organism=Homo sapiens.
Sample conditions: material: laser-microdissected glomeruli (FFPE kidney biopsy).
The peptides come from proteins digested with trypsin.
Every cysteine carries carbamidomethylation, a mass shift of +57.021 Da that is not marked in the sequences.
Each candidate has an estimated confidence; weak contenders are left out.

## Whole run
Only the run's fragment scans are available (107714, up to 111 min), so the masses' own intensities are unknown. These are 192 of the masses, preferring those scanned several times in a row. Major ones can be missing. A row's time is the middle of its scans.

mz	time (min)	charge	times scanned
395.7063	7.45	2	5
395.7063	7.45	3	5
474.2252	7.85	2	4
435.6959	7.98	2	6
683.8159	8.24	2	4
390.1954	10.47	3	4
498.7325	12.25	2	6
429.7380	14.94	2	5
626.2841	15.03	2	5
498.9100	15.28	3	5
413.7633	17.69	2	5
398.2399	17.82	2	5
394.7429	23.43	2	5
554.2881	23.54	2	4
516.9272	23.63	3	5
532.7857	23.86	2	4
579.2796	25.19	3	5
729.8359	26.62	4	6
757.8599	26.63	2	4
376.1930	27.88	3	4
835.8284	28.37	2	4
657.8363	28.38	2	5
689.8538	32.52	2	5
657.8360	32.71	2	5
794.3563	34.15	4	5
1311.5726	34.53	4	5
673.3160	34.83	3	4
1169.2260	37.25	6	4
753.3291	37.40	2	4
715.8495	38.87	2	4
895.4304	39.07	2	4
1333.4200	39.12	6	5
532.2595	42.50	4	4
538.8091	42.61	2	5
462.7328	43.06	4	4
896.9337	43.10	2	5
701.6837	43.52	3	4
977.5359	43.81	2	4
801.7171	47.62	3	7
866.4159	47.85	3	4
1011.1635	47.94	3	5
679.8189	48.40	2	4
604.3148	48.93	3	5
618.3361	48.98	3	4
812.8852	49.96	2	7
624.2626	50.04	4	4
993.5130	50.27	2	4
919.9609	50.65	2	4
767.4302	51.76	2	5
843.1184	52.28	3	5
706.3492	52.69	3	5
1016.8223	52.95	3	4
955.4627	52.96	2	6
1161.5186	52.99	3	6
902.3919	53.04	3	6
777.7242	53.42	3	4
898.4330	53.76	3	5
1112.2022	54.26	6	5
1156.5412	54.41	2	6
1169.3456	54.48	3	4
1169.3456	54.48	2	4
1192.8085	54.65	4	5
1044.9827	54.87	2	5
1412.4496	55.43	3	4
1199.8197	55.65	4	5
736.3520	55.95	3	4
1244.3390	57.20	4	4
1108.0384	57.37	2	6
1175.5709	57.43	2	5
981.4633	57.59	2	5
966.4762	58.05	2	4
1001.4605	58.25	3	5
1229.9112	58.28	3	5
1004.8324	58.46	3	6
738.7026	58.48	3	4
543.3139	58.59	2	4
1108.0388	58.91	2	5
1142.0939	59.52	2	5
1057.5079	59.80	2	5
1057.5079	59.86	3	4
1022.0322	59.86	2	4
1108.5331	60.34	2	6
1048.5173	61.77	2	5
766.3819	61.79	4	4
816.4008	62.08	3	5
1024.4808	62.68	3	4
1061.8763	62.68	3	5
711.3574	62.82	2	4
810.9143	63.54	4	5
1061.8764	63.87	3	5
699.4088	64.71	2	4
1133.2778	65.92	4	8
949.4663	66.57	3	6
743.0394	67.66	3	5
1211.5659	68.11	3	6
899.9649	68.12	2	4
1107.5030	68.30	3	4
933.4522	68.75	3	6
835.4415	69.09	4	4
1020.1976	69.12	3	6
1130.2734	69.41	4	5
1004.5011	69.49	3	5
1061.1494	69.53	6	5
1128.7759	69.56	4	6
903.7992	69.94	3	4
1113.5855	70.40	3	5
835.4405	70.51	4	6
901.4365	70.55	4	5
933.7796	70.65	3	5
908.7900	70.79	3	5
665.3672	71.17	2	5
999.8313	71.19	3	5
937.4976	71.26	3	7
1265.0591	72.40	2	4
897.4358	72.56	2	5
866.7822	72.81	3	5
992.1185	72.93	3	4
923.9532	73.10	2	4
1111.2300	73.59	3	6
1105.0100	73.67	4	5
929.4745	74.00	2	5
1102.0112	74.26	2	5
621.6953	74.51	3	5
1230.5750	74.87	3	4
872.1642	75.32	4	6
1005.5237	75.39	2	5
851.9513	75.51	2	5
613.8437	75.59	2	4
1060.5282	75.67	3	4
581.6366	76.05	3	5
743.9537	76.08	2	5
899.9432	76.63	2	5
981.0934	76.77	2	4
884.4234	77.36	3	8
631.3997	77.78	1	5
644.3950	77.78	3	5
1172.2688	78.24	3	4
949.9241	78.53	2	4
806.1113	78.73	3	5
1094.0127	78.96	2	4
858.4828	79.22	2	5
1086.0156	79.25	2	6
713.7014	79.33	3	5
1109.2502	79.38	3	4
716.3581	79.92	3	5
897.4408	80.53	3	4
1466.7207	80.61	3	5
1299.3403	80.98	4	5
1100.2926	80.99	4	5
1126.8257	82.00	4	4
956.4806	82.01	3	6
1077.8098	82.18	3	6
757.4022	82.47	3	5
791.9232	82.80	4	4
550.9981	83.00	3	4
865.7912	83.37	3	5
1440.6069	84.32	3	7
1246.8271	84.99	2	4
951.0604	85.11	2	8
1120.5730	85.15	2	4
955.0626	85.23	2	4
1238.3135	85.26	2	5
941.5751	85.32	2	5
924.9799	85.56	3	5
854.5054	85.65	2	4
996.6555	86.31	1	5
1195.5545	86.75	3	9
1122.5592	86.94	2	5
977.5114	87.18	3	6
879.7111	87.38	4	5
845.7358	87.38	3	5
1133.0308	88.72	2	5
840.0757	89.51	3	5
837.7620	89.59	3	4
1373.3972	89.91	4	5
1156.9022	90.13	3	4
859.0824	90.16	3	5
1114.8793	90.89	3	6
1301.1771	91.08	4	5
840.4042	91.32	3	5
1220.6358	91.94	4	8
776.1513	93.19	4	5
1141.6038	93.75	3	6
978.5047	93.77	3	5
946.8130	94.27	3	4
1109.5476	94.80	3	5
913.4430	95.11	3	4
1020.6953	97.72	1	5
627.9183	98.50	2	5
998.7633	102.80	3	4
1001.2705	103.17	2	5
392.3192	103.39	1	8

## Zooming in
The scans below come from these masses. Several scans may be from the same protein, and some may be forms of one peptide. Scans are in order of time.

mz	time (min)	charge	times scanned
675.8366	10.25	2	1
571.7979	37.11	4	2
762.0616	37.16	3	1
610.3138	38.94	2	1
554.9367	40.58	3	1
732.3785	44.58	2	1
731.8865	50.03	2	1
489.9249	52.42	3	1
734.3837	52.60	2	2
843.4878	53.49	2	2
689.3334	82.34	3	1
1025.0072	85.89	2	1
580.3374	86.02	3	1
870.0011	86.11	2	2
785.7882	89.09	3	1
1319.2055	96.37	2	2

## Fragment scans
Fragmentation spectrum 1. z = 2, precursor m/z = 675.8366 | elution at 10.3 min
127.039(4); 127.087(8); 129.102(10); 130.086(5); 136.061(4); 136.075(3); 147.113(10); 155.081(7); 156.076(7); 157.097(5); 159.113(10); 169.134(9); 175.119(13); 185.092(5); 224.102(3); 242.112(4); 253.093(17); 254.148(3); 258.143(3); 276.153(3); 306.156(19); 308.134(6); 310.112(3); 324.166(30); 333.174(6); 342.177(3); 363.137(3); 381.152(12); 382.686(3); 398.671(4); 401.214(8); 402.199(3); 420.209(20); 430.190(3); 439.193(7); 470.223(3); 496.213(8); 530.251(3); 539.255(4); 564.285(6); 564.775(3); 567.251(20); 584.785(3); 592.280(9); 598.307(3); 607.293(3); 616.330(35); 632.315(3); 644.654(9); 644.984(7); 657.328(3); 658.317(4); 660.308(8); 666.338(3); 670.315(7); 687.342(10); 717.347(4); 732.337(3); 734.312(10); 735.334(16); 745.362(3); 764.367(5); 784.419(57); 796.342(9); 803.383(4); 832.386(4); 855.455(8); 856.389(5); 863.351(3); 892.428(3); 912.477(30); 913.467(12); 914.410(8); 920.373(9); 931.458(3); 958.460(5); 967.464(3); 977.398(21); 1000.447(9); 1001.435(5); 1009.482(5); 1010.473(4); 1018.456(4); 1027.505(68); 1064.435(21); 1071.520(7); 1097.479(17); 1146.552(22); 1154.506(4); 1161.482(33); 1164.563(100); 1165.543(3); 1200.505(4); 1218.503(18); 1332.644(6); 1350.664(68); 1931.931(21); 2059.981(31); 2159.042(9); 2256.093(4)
Fragment ions: 129.10 [y1-H2O], 130.09 [y1-NH3], 147.11 [y1], 159.11 [a2], 253.09 [internal HN(+0.98)], 258.14 [y2-H2O], 276.15 [y2], 306.16 [b3-H2O], 310.11 [internal HN(+0.98)G], 324.17 [b3], 333.17 [y3], 381.15 [internal HN(+0.98)GA], 402.20 [y4-H2O], 420.21 [y4], 439.19 [b4], 470.22 [internal PVSGE], 496.21 [b5], 539.26 [a6], 567.25 [b6], 616.33 [y6], 632.32 [y13^2], 735.33 [b8], 784.42 [y8], 832.39 [b9], 855.46 [y9], 912.48 [y10], 931.46 [b10], 1009.48 [y11-H2O], 1010.47 [y11-NH3], 1027.51 [y11], 1146.55 [y12-H2O], 1164.56 [y12], 1350.66 [prec]
Shortlist: {"SVHN(+0.98)GAPAPVSGEK": 0.99}
From: Collagen alpha-3(VI) chain (COL6A3, P12111)

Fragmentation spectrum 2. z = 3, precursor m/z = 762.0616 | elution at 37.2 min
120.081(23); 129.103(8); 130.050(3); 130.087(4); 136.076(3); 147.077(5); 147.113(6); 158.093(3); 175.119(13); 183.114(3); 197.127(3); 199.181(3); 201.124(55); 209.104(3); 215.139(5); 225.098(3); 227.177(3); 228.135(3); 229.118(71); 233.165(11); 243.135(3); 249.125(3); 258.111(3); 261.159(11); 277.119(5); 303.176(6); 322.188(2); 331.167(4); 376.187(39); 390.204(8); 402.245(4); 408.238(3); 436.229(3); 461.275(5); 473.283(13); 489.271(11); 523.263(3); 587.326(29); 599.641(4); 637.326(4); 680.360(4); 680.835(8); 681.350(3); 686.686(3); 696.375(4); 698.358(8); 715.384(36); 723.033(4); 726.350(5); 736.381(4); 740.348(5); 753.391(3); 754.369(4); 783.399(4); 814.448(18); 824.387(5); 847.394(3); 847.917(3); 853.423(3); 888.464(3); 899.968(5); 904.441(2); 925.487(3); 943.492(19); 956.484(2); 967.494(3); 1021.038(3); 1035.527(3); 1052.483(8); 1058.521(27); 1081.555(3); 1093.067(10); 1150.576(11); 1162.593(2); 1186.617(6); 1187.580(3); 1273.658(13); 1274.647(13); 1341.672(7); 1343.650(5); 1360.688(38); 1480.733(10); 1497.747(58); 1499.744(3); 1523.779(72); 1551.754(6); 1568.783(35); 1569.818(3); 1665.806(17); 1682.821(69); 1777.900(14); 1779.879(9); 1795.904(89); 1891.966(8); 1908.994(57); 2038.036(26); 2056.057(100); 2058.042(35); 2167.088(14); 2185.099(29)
Fragment ions: 120.08 [imm. F], 158.09 [y1-NH3], 175.12 [y1], 199.18 [internal LL-CO], 201.12 [a2], 209.10 [internal AH], 225.10 [internal HS], 227.18 [internal LL], 228.14 [internal LN], 229.12 [b2], 233.17 [internal FL-CO], 249.13 [internal EF-CO], 261.16 [internal FL], 277.12 [internal EF], 303.18 [y2], 376.19 [b3], 390.20 [internal EFL], 402.25 [y3], 436.23 [internal LNAH], 461.28 [a4], 473.28 [y4], 489.27 [b4], 587.33 [y5], 637.33 [y11^2], 680.84 [y12^2], 698.36 [y6-NH3], 715.38 [y6], 814.45 [y7], 925.49 [y8-H2O], 943.49 [y8], 1058.52 [y9], 1093.07 [y19^2], 1186.62 [y10], 1273.66 [y11], 1341.67 [b12], 1343.65 [y12-NH3], 1360.69 [y12], 1480.73 [y13-NH3], 1497.75 [y13], 1551.75 [b14-H2O], 1568.78 [y14], 1665.81 [y15-NH3], 1682.82 [y15], 1777.90 [y16-H2O], 1795.90 [y16], 1891.97 [y17-NH3], 1908.99 [y17], 2038.04 [y18-H2O], 2056.06 [y18], 2167.09 [y19-H2O], 2185.10 [y19]
Shortlist: {"VEFLLNAHSSKDEVQNAVQR": 0.99}
From: Collagen alpha-3(VI) chain (COL6A3, P12111)

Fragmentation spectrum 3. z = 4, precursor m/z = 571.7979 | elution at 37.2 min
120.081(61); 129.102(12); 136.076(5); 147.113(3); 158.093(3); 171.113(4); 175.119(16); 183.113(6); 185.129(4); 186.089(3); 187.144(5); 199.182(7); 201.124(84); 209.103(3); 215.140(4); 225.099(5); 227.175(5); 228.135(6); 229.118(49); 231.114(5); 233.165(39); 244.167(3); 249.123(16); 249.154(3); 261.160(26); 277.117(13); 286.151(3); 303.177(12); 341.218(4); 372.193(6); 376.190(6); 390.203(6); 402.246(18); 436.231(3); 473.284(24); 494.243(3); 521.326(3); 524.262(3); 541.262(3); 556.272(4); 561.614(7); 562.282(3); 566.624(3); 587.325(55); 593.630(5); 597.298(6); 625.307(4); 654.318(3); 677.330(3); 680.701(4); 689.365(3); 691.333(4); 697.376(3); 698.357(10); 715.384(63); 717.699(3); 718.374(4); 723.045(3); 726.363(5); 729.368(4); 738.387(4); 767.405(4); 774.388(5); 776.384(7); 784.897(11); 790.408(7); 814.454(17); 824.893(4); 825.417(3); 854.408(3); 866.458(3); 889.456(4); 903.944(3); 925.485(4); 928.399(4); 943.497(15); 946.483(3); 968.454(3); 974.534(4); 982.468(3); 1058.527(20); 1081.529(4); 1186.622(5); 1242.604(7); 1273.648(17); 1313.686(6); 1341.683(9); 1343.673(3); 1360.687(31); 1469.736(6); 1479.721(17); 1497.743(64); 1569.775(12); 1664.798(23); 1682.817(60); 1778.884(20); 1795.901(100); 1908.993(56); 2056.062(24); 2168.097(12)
The same neutral mass as scan 2, in a different charge state and at about the same time. Recurring here: scan 2's y10, y11, y12, y13, y15, y16, y17 and y18.
Fragment ions: 120.08 [imm. F], 158.09 [y1-NH3], 171.11 [internal AV], 175.12 [y1], 186.09 [internal NA], 199.18 [internal LL-CO], 201.12 [a2], 209.10 [internal AH], 225.10 [internal HS], 227.18 [internal LL], 228.14 [internal LN], 229.12 [b2], 233.17 [internal FL-CO], 249.12 [internal EF-CO], 261.16 [internal FL], 277.12 [internal EF], 286.15 [y2-NH3], 303.18 [y2], 341.22 [internal LLN], 372.19 [internal EFL-H2O], 376.19 [b3], 390.20 [internal EFL], 402.25 [y3], 436.23 [internal LNAH], 473.28 [y4], 541.26 [b10-NH3^2], 561.61 [y15^3], 566.62 [b15^3], 587.33 [y5], 698.36 [y6-NH3], 715.38 [y6], 776.38 [b14-H2O^2], 784.90 [y14^2], 814.45 [y7], 889.46 [y16-H2O^2], 925.49 [y8-H2O], 943.50 [y8], 946.48 [y17-NH3^2], 1058.53 [y9], 1081.53 [b10-NH3], 1186.62 [y10], 1273.65 [y11], 1313.69 [a12], 1341.68 [b12], 1343.67 [y12-NH3], 1360.69 [y12], 1479.72 [y13-H2O], 1497.74 [y13], 1569.78 [b14], 1664.80 [y15-H2O], 1682.82 [y15], 1778.88 [y16-NH3], 1795.90 [y16], 1908.99 [y17], 2056.06 [y18], 2168.10 [y19-NH3]
Shortlist: {"VEFLLNAHSSKDEVQNAVQR": 0.99}
From: Collagen alpha-3(VI) chain (COL6A3, P12111)

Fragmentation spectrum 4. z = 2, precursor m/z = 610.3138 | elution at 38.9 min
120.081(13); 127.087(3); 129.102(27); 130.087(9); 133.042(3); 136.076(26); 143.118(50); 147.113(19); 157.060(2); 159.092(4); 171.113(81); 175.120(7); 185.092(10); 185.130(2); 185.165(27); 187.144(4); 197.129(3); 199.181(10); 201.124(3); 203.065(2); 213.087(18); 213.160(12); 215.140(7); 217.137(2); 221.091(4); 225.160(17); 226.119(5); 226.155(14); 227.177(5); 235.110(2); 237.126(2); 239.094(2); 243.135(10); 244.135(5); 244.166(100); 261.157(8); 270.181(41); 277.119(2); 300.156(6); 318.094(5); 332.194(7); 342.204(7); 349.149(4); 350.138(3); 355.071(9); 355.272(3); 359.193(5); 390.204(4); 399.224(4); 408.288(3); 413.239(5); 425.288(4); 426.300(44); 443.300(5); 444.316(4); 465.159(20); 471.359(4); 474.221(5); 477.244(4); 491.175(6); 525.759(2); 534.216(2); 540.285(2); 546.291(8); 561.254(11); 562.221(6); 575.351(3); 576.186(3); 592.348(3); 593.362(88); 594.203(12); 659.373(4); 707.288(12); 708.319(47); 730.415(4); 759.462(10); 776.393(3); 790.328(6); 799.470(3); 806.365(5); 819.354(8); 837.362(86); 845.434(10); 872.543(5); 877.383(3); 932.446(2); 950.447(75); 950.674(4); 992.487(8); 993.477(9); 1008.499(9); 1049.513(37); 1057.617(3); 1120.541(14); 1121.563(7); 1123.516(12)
Fragment ions: 120.08 [imm. F], 129.10 [y1-H2O], 130.09 [y1-NH3], 143.12 [a2], 147.11 [y1], 171.11 [b2], 185.09 [internal DP-CO], 185.17 [internal VI-CO], 203.07 [internal SD], 213.09 [internal DP], 213.16 [internal VI], 215.14 [internal IQ(+0.98)-CO], 226.16 [y2-H2O], 235.11 [internal FS], 243.14 [internal IQ(+0.98)], 244.17 [y2], 270.18 [b3], 277.12 [internal Q(+0.98)F], 318.09 [internal SDD], 342.20 [internal VIQ(+0.98)], 359.19 [y3], 390.20 [internal IQ(+0.98)F], 413.24 [internal AVIQ(+0.98)], 465.16 [internal FSDD], 474.22 [y4], 561.25 [y5], 659.37 [b6], 708.32 [y6], 819.35 [y7-H2O], 837.36 [y7], 932.45 [y8-H2O], 950.45 [y8], 1049.51 [y9], 1120.54 [y10]
Shortlist: {"VAVIQ(+0.98)FSDDPK": 0.99}
From: Collagen alpha-3(VI) chain (COL6A3, P12111)

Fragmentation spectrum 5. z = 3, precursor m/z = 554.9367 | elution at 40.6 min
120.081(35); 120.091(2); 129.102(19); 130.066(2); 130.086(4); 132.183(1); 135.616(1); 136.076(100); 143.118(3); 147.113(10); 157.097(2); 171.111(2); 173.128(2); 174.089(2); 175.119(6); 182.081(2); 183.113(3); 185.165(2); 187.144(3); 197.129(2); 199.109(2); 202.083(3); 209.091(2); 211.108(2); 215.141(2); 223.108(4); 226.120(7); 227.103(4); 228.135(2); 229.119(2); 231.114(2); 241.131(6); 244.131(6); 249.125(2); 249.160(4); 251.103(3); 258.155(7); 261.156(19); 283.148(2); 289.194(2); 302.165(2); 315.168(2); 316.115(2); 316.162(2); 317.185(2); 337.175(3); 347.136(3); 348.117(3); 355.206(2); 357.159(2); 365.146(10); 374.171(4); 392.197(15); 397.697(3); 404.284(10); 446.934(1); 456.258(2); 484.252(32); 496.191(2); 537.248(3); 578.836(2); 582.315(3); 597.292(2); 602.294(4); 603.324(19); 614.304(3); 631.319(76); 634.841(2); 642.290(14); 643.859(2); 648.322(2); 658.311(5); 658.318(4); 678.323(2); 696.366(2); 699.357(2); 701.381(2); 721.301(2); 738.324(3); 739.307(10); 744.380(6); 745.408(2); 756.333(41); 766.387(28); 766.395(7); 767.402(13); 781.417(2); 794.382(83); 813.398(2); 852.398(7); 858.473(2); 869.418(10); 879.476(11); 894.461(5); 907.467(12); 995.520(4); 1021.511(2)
Fragment ions: 120.08 [imm. F], 129.10 [y1-H2O], 130.09 [y1-NH3], 136.08 [imm. Y], 147.11 [y1], 174.09 [internal NS-CO], 199.11 [internal PE-CO], 202.08 [internal NS], 209.09 [internal PE-H2O], 223.11 [internal SY-CO], 227.10 [internal PE], 228.14 [internal LN], 241.13 [b2-NH3], 244.13 [y2-NH3], 251.10 [internal SY], 258.16 [b2], 261.16 [y2], 315.17 [internal LNS], 316.16 [b5^2], 347.14 [internal NSY-H2O], 355.21 [b3], 365.15 [internal NSY], 374.17 [internal PEF], 392.20 [y3], 397.70 [b6^2], 456.26 [a4], 484.25 [b4], 537.25 [y4-H2O], 603.32 [a5], 631.32 [b5], 642.29 [y5], 738.32 [y6-H2O], 739.31 [y6-NH3], 756.33 [y6], 766.39 [a6], 794.38 [b6], 852.40 [y7-NH3], 869.42 [y7], 879.48 [a7], 907.47 [b7], 1021.51 [b8]
Shortlist: {"TRPEFYLNSYMNK": 0.99}
From: Collagen alpha-3(VI) chain (COL6A3, P12111)

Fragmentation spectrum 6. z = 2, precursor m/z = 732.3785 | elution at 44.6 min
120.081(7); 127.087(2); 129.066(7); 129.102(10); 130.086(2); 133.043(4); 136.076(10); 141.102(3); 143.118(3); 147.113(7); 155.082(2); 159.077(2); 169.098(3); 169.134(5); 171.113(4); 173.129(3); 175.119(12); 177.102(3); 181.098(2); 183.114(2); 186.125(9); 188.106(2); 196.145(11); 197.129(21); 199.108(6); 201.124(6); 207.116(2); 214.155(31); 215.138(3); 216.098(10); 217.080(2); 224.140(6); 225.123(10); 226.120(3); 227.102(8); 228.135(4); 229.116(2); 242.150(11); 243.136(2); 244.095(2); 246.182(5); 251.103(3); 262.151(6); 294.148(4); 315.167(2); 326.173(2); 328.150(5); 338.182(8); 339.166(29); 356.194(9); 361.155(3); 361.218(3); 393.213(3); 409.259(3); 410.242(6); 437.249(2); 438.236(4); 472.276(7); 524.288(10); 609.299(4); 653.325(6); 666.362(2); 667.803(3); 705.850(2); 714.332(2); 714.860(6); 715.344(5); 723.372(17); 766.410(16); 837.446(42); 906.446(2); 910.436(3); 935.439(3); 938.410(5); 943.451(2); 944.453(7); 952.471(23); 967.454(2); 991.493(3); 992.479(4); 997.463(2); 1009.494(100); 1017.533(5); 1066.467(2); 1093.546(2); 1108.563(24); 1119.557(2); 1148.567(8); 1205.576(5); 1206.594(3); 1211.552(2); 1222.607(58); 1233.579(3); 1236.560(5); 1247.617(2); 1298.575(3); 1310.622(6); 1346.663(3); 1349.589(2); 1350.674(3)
Fragment ions: 136.08 [imm. Y], 175.12 [y1], 214.16 [a2], 215.14 [internal LE-CO], 224.14 [b2-H2O], 225.12 [b2-NH3], 228.14 [internal IN], 242.15 [b2], 243.14 [internal LE], 262.15 [y2], 338.18 [b3-H2O], 339.17 [b3-NH3], 356.19 [b3], 361.22 [y3], 437.25 [b4-H2O], 438.24 [b4-NH3], 524.29 [y4], 609.30 [b6-H2O], 653.33 [y5], 723.37 [prec-H2O^2], 766.41 [y6], 837.45 [y7], 935.44 [y8-NH3], 952.47 [y8], 991.49 [y9-H2O], 1009.49 [y9], 1108.56 [y10], 1205.58 [y11-NH3], 1222.61 [y11]
Shortlist: {"QINVGN(+0.98)ALEYVSR": 0.99}
From: Collagen alpha-3(VI) chain (COL6A3, P12111)

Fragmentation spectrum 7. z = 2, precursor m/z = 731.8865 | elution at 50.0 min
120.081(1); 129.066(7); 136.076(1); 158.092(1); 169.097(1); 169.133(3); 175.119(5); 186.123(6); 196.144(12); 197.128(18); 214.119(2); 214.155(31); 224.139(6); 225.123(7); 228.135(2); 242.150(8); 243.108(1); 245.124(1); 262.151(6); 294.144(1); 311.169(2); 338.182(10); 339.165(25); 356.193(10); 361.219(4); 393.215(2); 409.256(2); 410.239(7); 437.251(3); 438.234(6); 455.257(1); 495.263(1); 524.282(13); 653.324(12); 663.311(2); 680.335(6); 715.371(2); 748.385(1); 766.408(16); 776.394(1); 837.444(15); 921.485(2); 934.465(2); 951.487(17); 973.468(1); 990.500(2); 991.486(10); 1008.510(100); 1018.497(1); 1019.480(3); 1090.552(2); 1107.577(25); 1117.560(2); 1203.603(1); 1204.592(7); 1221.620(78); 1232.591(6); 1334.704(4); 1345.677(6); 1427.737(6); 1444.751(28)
Against scan 6, this peptide measures about 0.98 Da lighter. Shared peaks include that scan's b3, y1, y2, y3, y4, y5, y6 and y7. Shifted by that mass: scan 6's y8 to 951.49, y9 to 1008.51, y10 to 1107.58, y11 to 1221.62.
Fragment ions: 136.08 [imm. Y], 158.09 [y1-NH3], 175.12 [y1], 186.12 [internal NV-CO], 214.12 [internal NV], 214.16 [a2], 224.14 [b2-H2O], 225.12 [b2-NH3], 228.14 [internal IN], 242.15 [b2], 243.11 [internal GNA], 245.12 [y2-NH3], 262.15 [y2], 338.18 [b3-H2O], 339.17 [b3-NH3], 356.19 [b3], 361.22 [y3], 437.25 [b4-H2O], 438.23 [b4-NH3], 455.26 [b4], 524.28 [y4], 653.32 [y5], 680.34 [b7-NH3], 766.41 [y6], 837.44 [y7], 921.49 [b9-H2O], 934.47 [y8-NH3], 951.49 [y8], 990.50 [y9-H2O], 991.49 [y9-NH3], 1008.51 [y9], 1090.55 [y10-NH3], 1107.58 [y10], 1203.60 [y11-H2O], 1204.59 [y11-NH3], 1221.62 [y11], 1334.70 [y12]
Shortlist: {"QINVGNALEYVSR": 0.99}
From: Collagen alpha-3(VI) chain (COL6A3, P12111)

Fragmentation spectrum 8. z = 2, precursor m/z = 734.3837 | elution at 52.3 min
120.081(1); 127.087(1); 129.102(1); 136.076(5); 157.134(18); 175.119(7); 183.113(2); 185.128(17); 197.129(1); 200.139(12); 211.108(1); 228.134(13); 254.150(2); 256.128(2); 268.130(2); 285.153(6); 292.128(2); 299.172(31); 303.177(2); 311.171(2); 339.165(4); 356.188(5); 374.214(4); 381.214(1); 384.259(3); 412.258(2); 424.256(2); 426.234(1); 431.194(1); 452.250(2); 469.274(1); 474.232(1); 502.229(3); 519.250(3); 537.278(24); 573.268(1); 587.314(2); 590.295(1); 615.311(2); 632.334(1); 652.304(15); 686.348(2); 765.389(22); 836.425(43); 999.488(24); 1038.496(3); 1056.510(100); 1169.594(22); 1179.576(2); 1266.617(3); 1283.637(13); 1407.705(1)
Fragment ions: 136.08 [imm. Y], 157.13 [a2], 175.12 [y1], 185.13 [b2], 200.14 [internal LN-CO], 228.13 [internal LN], 285.15 [internal NLG], 292.13 [internal GYA], 299.17 [b3], 303.18 [y2], 374.21 [y3], 384.26 [a4], 412.26 [b4], 452.25 [b5-NH3], 469.27 [b5], 537.28 [y4], 615.31 [b6-NH3], 632.33 [b6], 652.30 [y5], 686.35 [b7-NH3], 765.39 [y6], 836.43 [y7], 999.49 [y8], 1038.50 [y9-H2O], 1056.51 [y9], 1169.59 [y10], 1266.62 [y11-NH3], 1283.64 [y11]
Shortlist: {"ALNLGYALDYAQR": 0.99}
From: Collagen alpha-3(VI) chain (COL6A3, P12111)

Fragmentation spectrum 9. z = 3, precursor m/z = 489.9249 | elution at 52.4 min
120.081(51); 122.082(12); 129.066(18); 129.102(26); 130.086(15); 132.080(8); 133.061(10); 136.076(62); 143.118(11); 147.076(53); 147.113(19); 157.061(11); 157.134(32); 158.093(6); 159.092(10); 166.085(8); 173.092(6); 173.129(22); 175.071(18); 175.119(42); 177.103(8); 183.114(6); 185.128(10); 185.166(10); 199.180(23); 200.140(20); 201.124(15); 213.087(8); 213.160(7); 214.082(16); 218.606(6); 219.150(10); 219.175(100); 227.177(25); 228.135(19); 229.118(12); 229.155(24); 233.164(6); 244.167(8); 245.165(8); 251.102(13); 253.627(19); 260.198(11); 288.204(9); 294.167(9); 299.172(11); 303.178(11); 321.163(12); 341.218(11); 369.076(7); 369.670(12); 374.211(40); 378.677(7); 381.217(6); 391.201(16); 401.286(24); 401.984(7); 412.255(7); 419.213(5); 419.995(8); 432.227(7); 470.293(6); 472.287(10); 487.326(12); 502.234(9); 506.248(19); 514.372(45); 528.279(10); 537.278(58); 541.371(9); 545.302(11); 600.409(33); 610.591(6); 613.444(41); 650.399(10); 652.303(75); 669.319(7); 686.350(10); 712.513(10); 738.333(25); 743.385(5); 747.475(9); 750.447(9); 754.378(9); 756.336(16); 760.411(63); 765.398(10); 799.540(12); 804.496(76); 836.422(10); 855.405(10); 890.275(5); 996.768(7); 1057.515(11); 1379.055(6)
Same neutral mass as scan 8, in a different charge state and at about the same time. Recurring here: that scan's b3, b4, y1, y2, y3, y4, y5 and y7.
Fragment ions: 136.08 [imm. Y], 157.13 [a2], 158.09 [y1-NH3], 175.12 [y1], 185.13 [b2], 299.17 [b3], 303.18 [y2], 341.22 [internal LNL], 374.21 [y3], 412.26 [b4], 537.28 [y4], 652.30 [y5], 686.35 [b7-NH3], 836.42 [y7]
Shortlist: {"ALNLGYALDYAQR": 0.99}
From: Collagen alpha-3(VI) chain (COL6A3, P12111)

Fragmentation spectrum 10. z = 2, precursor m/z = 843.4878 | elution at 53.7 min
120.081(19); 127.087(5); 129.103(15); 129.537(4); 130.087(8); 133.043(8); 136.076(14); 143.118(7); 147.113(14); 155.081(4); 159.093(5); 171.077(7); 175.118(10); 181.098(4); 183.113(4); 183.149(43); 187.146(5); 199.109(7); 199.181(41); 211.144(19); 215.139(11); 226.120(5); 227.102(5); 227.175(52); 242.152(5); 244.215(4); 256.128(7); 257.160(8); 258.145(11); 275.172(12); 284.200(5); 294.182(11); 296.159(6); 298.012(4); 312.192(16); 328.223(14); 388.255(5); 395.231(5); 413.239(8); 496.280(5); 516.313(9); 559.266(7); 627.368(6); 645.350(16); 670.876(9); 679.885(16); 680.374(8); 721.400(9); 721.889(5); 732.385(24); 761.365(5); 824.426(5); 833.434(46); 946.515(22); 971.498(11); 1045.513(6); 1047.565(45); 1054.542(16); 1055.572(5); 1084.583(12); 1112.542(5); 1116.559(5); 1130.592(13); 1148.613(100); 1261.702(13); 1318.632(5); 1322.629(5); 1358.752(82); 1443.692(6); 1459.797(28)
Fragment ions: 129.10 [y1-H2O], 130.09 [y1-NH3], 147.11 [y1], 181.10 [internal TP-H2O], 183.15 [internal PI-CO], 199.11 [internal TP], 199.18 [a2], 211.14 [internal PI], 215.14 [internal LT], 227.18 [b2], 257.16 [y2-H2O], 258.15 [y2-NH3], 275.17 [y2], 294.18 [internal LTP-H2O], 312.19 [internal LTP], 328.22 [b3], 388.26 [y3], 413.24 [internal TPIT], 516.31 [y4], 627.37 [internal PITTLT], 645.35 [y5], 670.88 [y12-H2O^2], 679.89 [y12^2], 721.40 [y13-H2O^2], 721.89 [y13-NH3^2], 732.39 [y6], 833.43 [y7], 946.52 [y8], 1047.57 [y9], 1130.59 [y10-H2O], 1148.61 [y10], 1261.70 [y11], 1358.75 [y12], 1459.80 [y13]
Shortlist: {"LLTPITTLTSEQIQK": 0.99}
From: Collagen alpha-3(VI) chain (COL6A3, P12111)

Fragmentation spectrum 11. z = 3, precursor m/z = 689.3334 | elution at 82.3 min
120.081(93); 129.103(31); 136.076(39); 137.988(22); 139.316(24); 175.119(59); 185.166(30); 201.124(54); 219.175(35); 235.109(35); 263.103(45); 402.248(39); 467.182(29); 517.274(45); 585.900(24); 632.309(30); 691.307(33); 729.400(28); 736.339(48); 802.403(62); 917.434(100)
Fragment ions: 120.08 [imm. F], 175.12 [y1], 201.12 [internal SL], 235.11 [a2], 263.10 [b2], 402.25 [y3], 517.27 [y4], 736.34 [b6], 802.40 [y7], 917.43 [y8]
Shortlist: {"DFVM(+15.99)NLVNSLDIGN(+0.98)DNIR": 0.90}
From: Collagen alpha-3(VI) chain (COL6A3, P12111)

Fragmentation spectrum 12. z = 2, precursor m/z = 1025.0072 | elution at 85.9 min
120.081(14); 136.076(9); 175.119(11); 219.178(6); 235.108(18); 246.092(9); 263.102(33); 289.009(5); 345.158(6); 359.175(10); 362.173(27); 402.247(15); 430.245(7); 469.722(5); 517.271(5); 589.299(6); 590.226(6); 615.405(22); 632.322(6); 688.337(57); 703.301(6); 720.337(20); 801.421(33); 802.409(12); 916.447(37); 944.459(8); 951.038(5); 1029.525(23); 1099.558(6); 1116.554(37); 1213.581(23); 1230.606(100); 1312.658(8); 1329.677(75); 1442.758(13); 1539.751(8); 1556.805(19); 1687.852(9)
Relative to scan 11, the neutral mass is about 16.98 Da lighter. The peaks in common include that scan's b2, y1, y3 and y4.
Fragment ions: 120.08 [imm. F], 175.12 [y1], 235.11 [a2], 246.09 [internal MN], 263.10 [b2], 345.16 [internal VMN], 359.18 [internal MNL], 362.17 [b3], 402.25 [y3], 517.27 [y4], 590.23 [b5-NH3], 688.34 [y6], 703.30 [b6-NH3], 720.34 [b6], 801.42 [y7], 916.45 [y8], 1029.53 [y9], 1116.55 [y10], 1213.58 [y11-NH3], 1230.61 [y11], 1312.66 [y12-NH3], 1329.68 [y12], 1442.76 [y13], 1556.81 [y14], 1687.85 [y15]
Shortlist: {"DFVMNLVNSLDIGNDNIR": 0.99}
From: Collagen alpha-3(VI) chain (COL6A3, P12111)

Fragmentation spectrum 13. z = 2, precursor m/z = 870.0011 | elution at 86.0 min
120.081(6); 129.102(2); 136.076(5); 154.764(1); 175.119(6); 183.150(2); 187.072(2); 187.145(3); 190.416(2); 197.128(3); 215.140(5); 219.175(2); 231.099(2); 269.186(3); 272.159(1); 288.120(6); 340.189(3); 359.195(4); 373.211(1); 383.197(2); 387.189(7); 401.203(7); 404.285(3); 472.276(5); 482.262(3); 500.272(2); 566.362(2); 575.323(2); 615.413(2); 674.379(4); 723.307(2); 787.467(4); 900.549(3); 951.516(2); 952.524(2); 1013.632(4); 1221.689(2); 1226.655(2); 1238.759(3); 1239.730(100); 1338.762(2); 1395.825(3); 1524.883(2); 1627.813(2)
Fragment ions: 175.12 [y1], 187.07 [internal EG], 187.15 [a2], 197.13 [b2-H2O], 215.14 [b2], 231.10 [internal TE], 288.12 [internal TEG], 340.19 [internal PQ(+0.98)L], 373.21 [a4], 383.20 [b4-H2O], 387.19 [internal TEGV], 401.20 [b4], 472.28 [a5], 482.26 [b5-H2O], 500.27 [b5], 575.32 [y5], 674.38 [y6], 787.47 [y7], 900.55 [y8], 952.52 [b9], 1013.63 [y9], 1239.73 [y11], 1395.83 [y13], 1524.88 [y14]
Shortlist: {"ITEGVPQ(+0.98)LLIVLTADR": 0.98}
From: Collagen alpha-3(VI) chain (COL6A3, P12111)

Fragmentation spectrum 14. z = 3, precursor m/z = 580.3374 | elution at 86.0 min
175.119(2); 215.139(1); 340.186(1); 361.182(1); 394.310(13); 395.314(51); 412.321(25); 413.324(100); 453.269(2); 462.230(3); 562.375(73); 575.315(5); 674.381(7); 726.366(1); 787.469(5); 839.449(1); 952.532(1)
Same neutral mass as scan 13, in a different charge state and at about the same time. Recurring here: that scan's b2, b9, y1, y5, y6 and y7.
Fragment ions: 175.12 [y1], 215.14 [b2], 361.18 [y3], 462.23 [y4], 575.32 [y5], 674.38 [y6], 726.37 [b7], 787.47 [y7], 839.45 [b8], 952.53 [b9]
Shortlist: {"ITEGVPQ(+0.98)LLIVLTADR": 0.85}
From: Collagen alpha-3(VI) chain (COL6A3, P12111)

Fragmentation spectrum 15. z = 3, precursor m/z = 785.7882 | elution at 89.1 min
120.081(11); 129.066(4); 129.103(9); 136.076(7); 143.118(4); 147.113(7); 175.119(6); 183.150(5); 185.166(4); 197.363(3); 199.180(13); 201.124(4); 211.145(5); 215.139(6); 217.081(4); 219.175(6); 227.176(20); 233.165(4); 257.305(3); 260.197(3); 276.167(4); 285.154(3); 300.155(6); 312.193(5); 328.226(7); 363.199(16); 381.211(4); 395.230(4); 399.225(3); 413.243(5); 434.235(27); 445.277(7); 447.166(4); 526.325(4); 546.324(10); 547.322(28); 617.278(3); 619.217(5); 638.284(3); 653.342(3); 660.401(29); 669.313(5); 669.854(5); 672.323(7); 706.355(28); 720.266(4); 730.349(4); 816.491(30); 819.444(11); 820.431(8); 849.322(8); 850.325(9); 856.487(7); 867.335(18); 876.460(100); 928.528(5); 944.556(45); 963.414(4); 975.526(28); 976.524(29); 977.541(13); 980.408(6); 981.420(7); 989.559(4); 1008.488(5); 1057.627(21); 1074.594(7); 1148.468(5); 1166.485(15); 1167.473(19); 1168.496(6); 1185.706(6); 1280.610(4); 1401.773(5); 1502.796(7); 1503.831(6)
Against scan 10, this peptide measures about 669.38 Da heavier. The peaks in common include that scan's b2 and b3. Moved by the same mass: scan 10's y1 to 816.49 (y7 here), y2 to 944.56 (y8 here), y3 to 1057.63 (y9 here), y4 to 1185.71 (y10 here), y6 to 1401.77 (y12 here).
Fragment ions: 175.12 [y1], 199.18 [a2], 227.18 [b2], 276.17 [y2], 312.19 [internal LTP], 328.23 [b3], 363.20 [y3], 434.24 [y4], 526.33 [internal PITTL], 547.32 [y5], 660.40 [y6], 816.49 [y7], 944.56 [y8], 1057.63 [y9], 1185.71 [y10], 1401.77 [y12], 1502.80 [y13]
Shortlist: {"LLTPITTLTSEQIQK(+27.99)LLASTR": 0.90}
From: Collagen alpha-3(VI) chain (COL6A3, P12111)

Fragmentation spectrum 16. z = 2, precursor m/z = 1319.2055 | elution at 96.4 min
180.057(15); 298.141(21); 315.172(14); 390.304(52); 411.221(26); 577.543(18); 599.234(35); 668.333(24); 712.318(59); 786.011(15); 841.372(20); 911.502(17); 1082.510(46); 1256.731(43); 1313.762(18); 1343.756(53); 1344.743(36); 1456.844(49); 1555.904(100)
Fragment ions: 298.14 [internal PAE], 599.23 [b6], 712.32 [b7], 841.37 [b8], 1082.51 [b10], 1256.73 [y12], 1343.76 [y13], 1456.84 [y14], 1555.90 [y15]
Shortlist: {"N(+0.98)ADPAELEQIVLSPAFILAAESLPK": 0.85}
From: Collagen alpha-3(VI) chain (COL6A3, P12111)

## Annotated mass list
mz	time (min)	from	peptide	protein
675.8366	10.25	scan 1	SVHN(+0.98)GAPAPVSGEK	COL6A3
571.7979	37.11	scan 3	VEFLLNAHSSKDEVQNAVQR	COL6A3
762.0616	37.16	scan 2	VEFLLNAHSSKDEVQNAVQR	COL6A3
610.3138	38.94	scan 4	VAVIQ(+0.98)FSDDPK	COL6A3
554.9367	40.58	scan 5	TRPEFYLNSYMNK	COL6A3
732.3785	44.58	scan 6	QINVGN(+0.98)ALEYVSR	COL6A3
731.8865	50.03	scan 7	QINVGNALEYVSR	COL6A3
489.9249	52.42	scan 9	ALNLGYALDYAQR	COL6A3
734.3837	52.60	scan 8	ALNLGYALDYAQR	COL6A3
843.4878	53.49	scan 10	LLTPITTLTSEQIQK	COL6A3
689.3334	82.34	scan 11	DFVM(+15.99)NLVNSLDIGN(+0.98)DNIR	COL6A3
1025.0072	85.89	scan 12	DFVMNLVNSLDIGNDNIR	COL6A3
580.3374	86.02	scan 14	ITEGVPQ(+0.98)LLIVLTADR	COL6A3
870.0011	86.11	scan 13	ITEGVPQ(+0.98)LLIVLTADR	COL6A3
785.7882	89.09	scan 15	LLTPITTLTSEQIQK(+27.99)LLASTR	COL6A3
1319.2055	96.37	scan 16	N(+0.98)ADPAELEQIVLSPAFILAAESLPK	COL6A3

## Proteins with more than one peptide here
- Scans 1, 2, 3, 4, 5, 6, 7, 8, 9, 10, 11, 12, 13, 14, 15 and 16: 11 peptides of Collagen alpha-3(VI) chain (COL6A3, P12111). These scans cover residues 660-677, 913-925, 977-1001, 1015-1028, 1076-1088, 1128-1143, 1271-1301, 1309-1321 and 1404-1424 of its 3177 residues.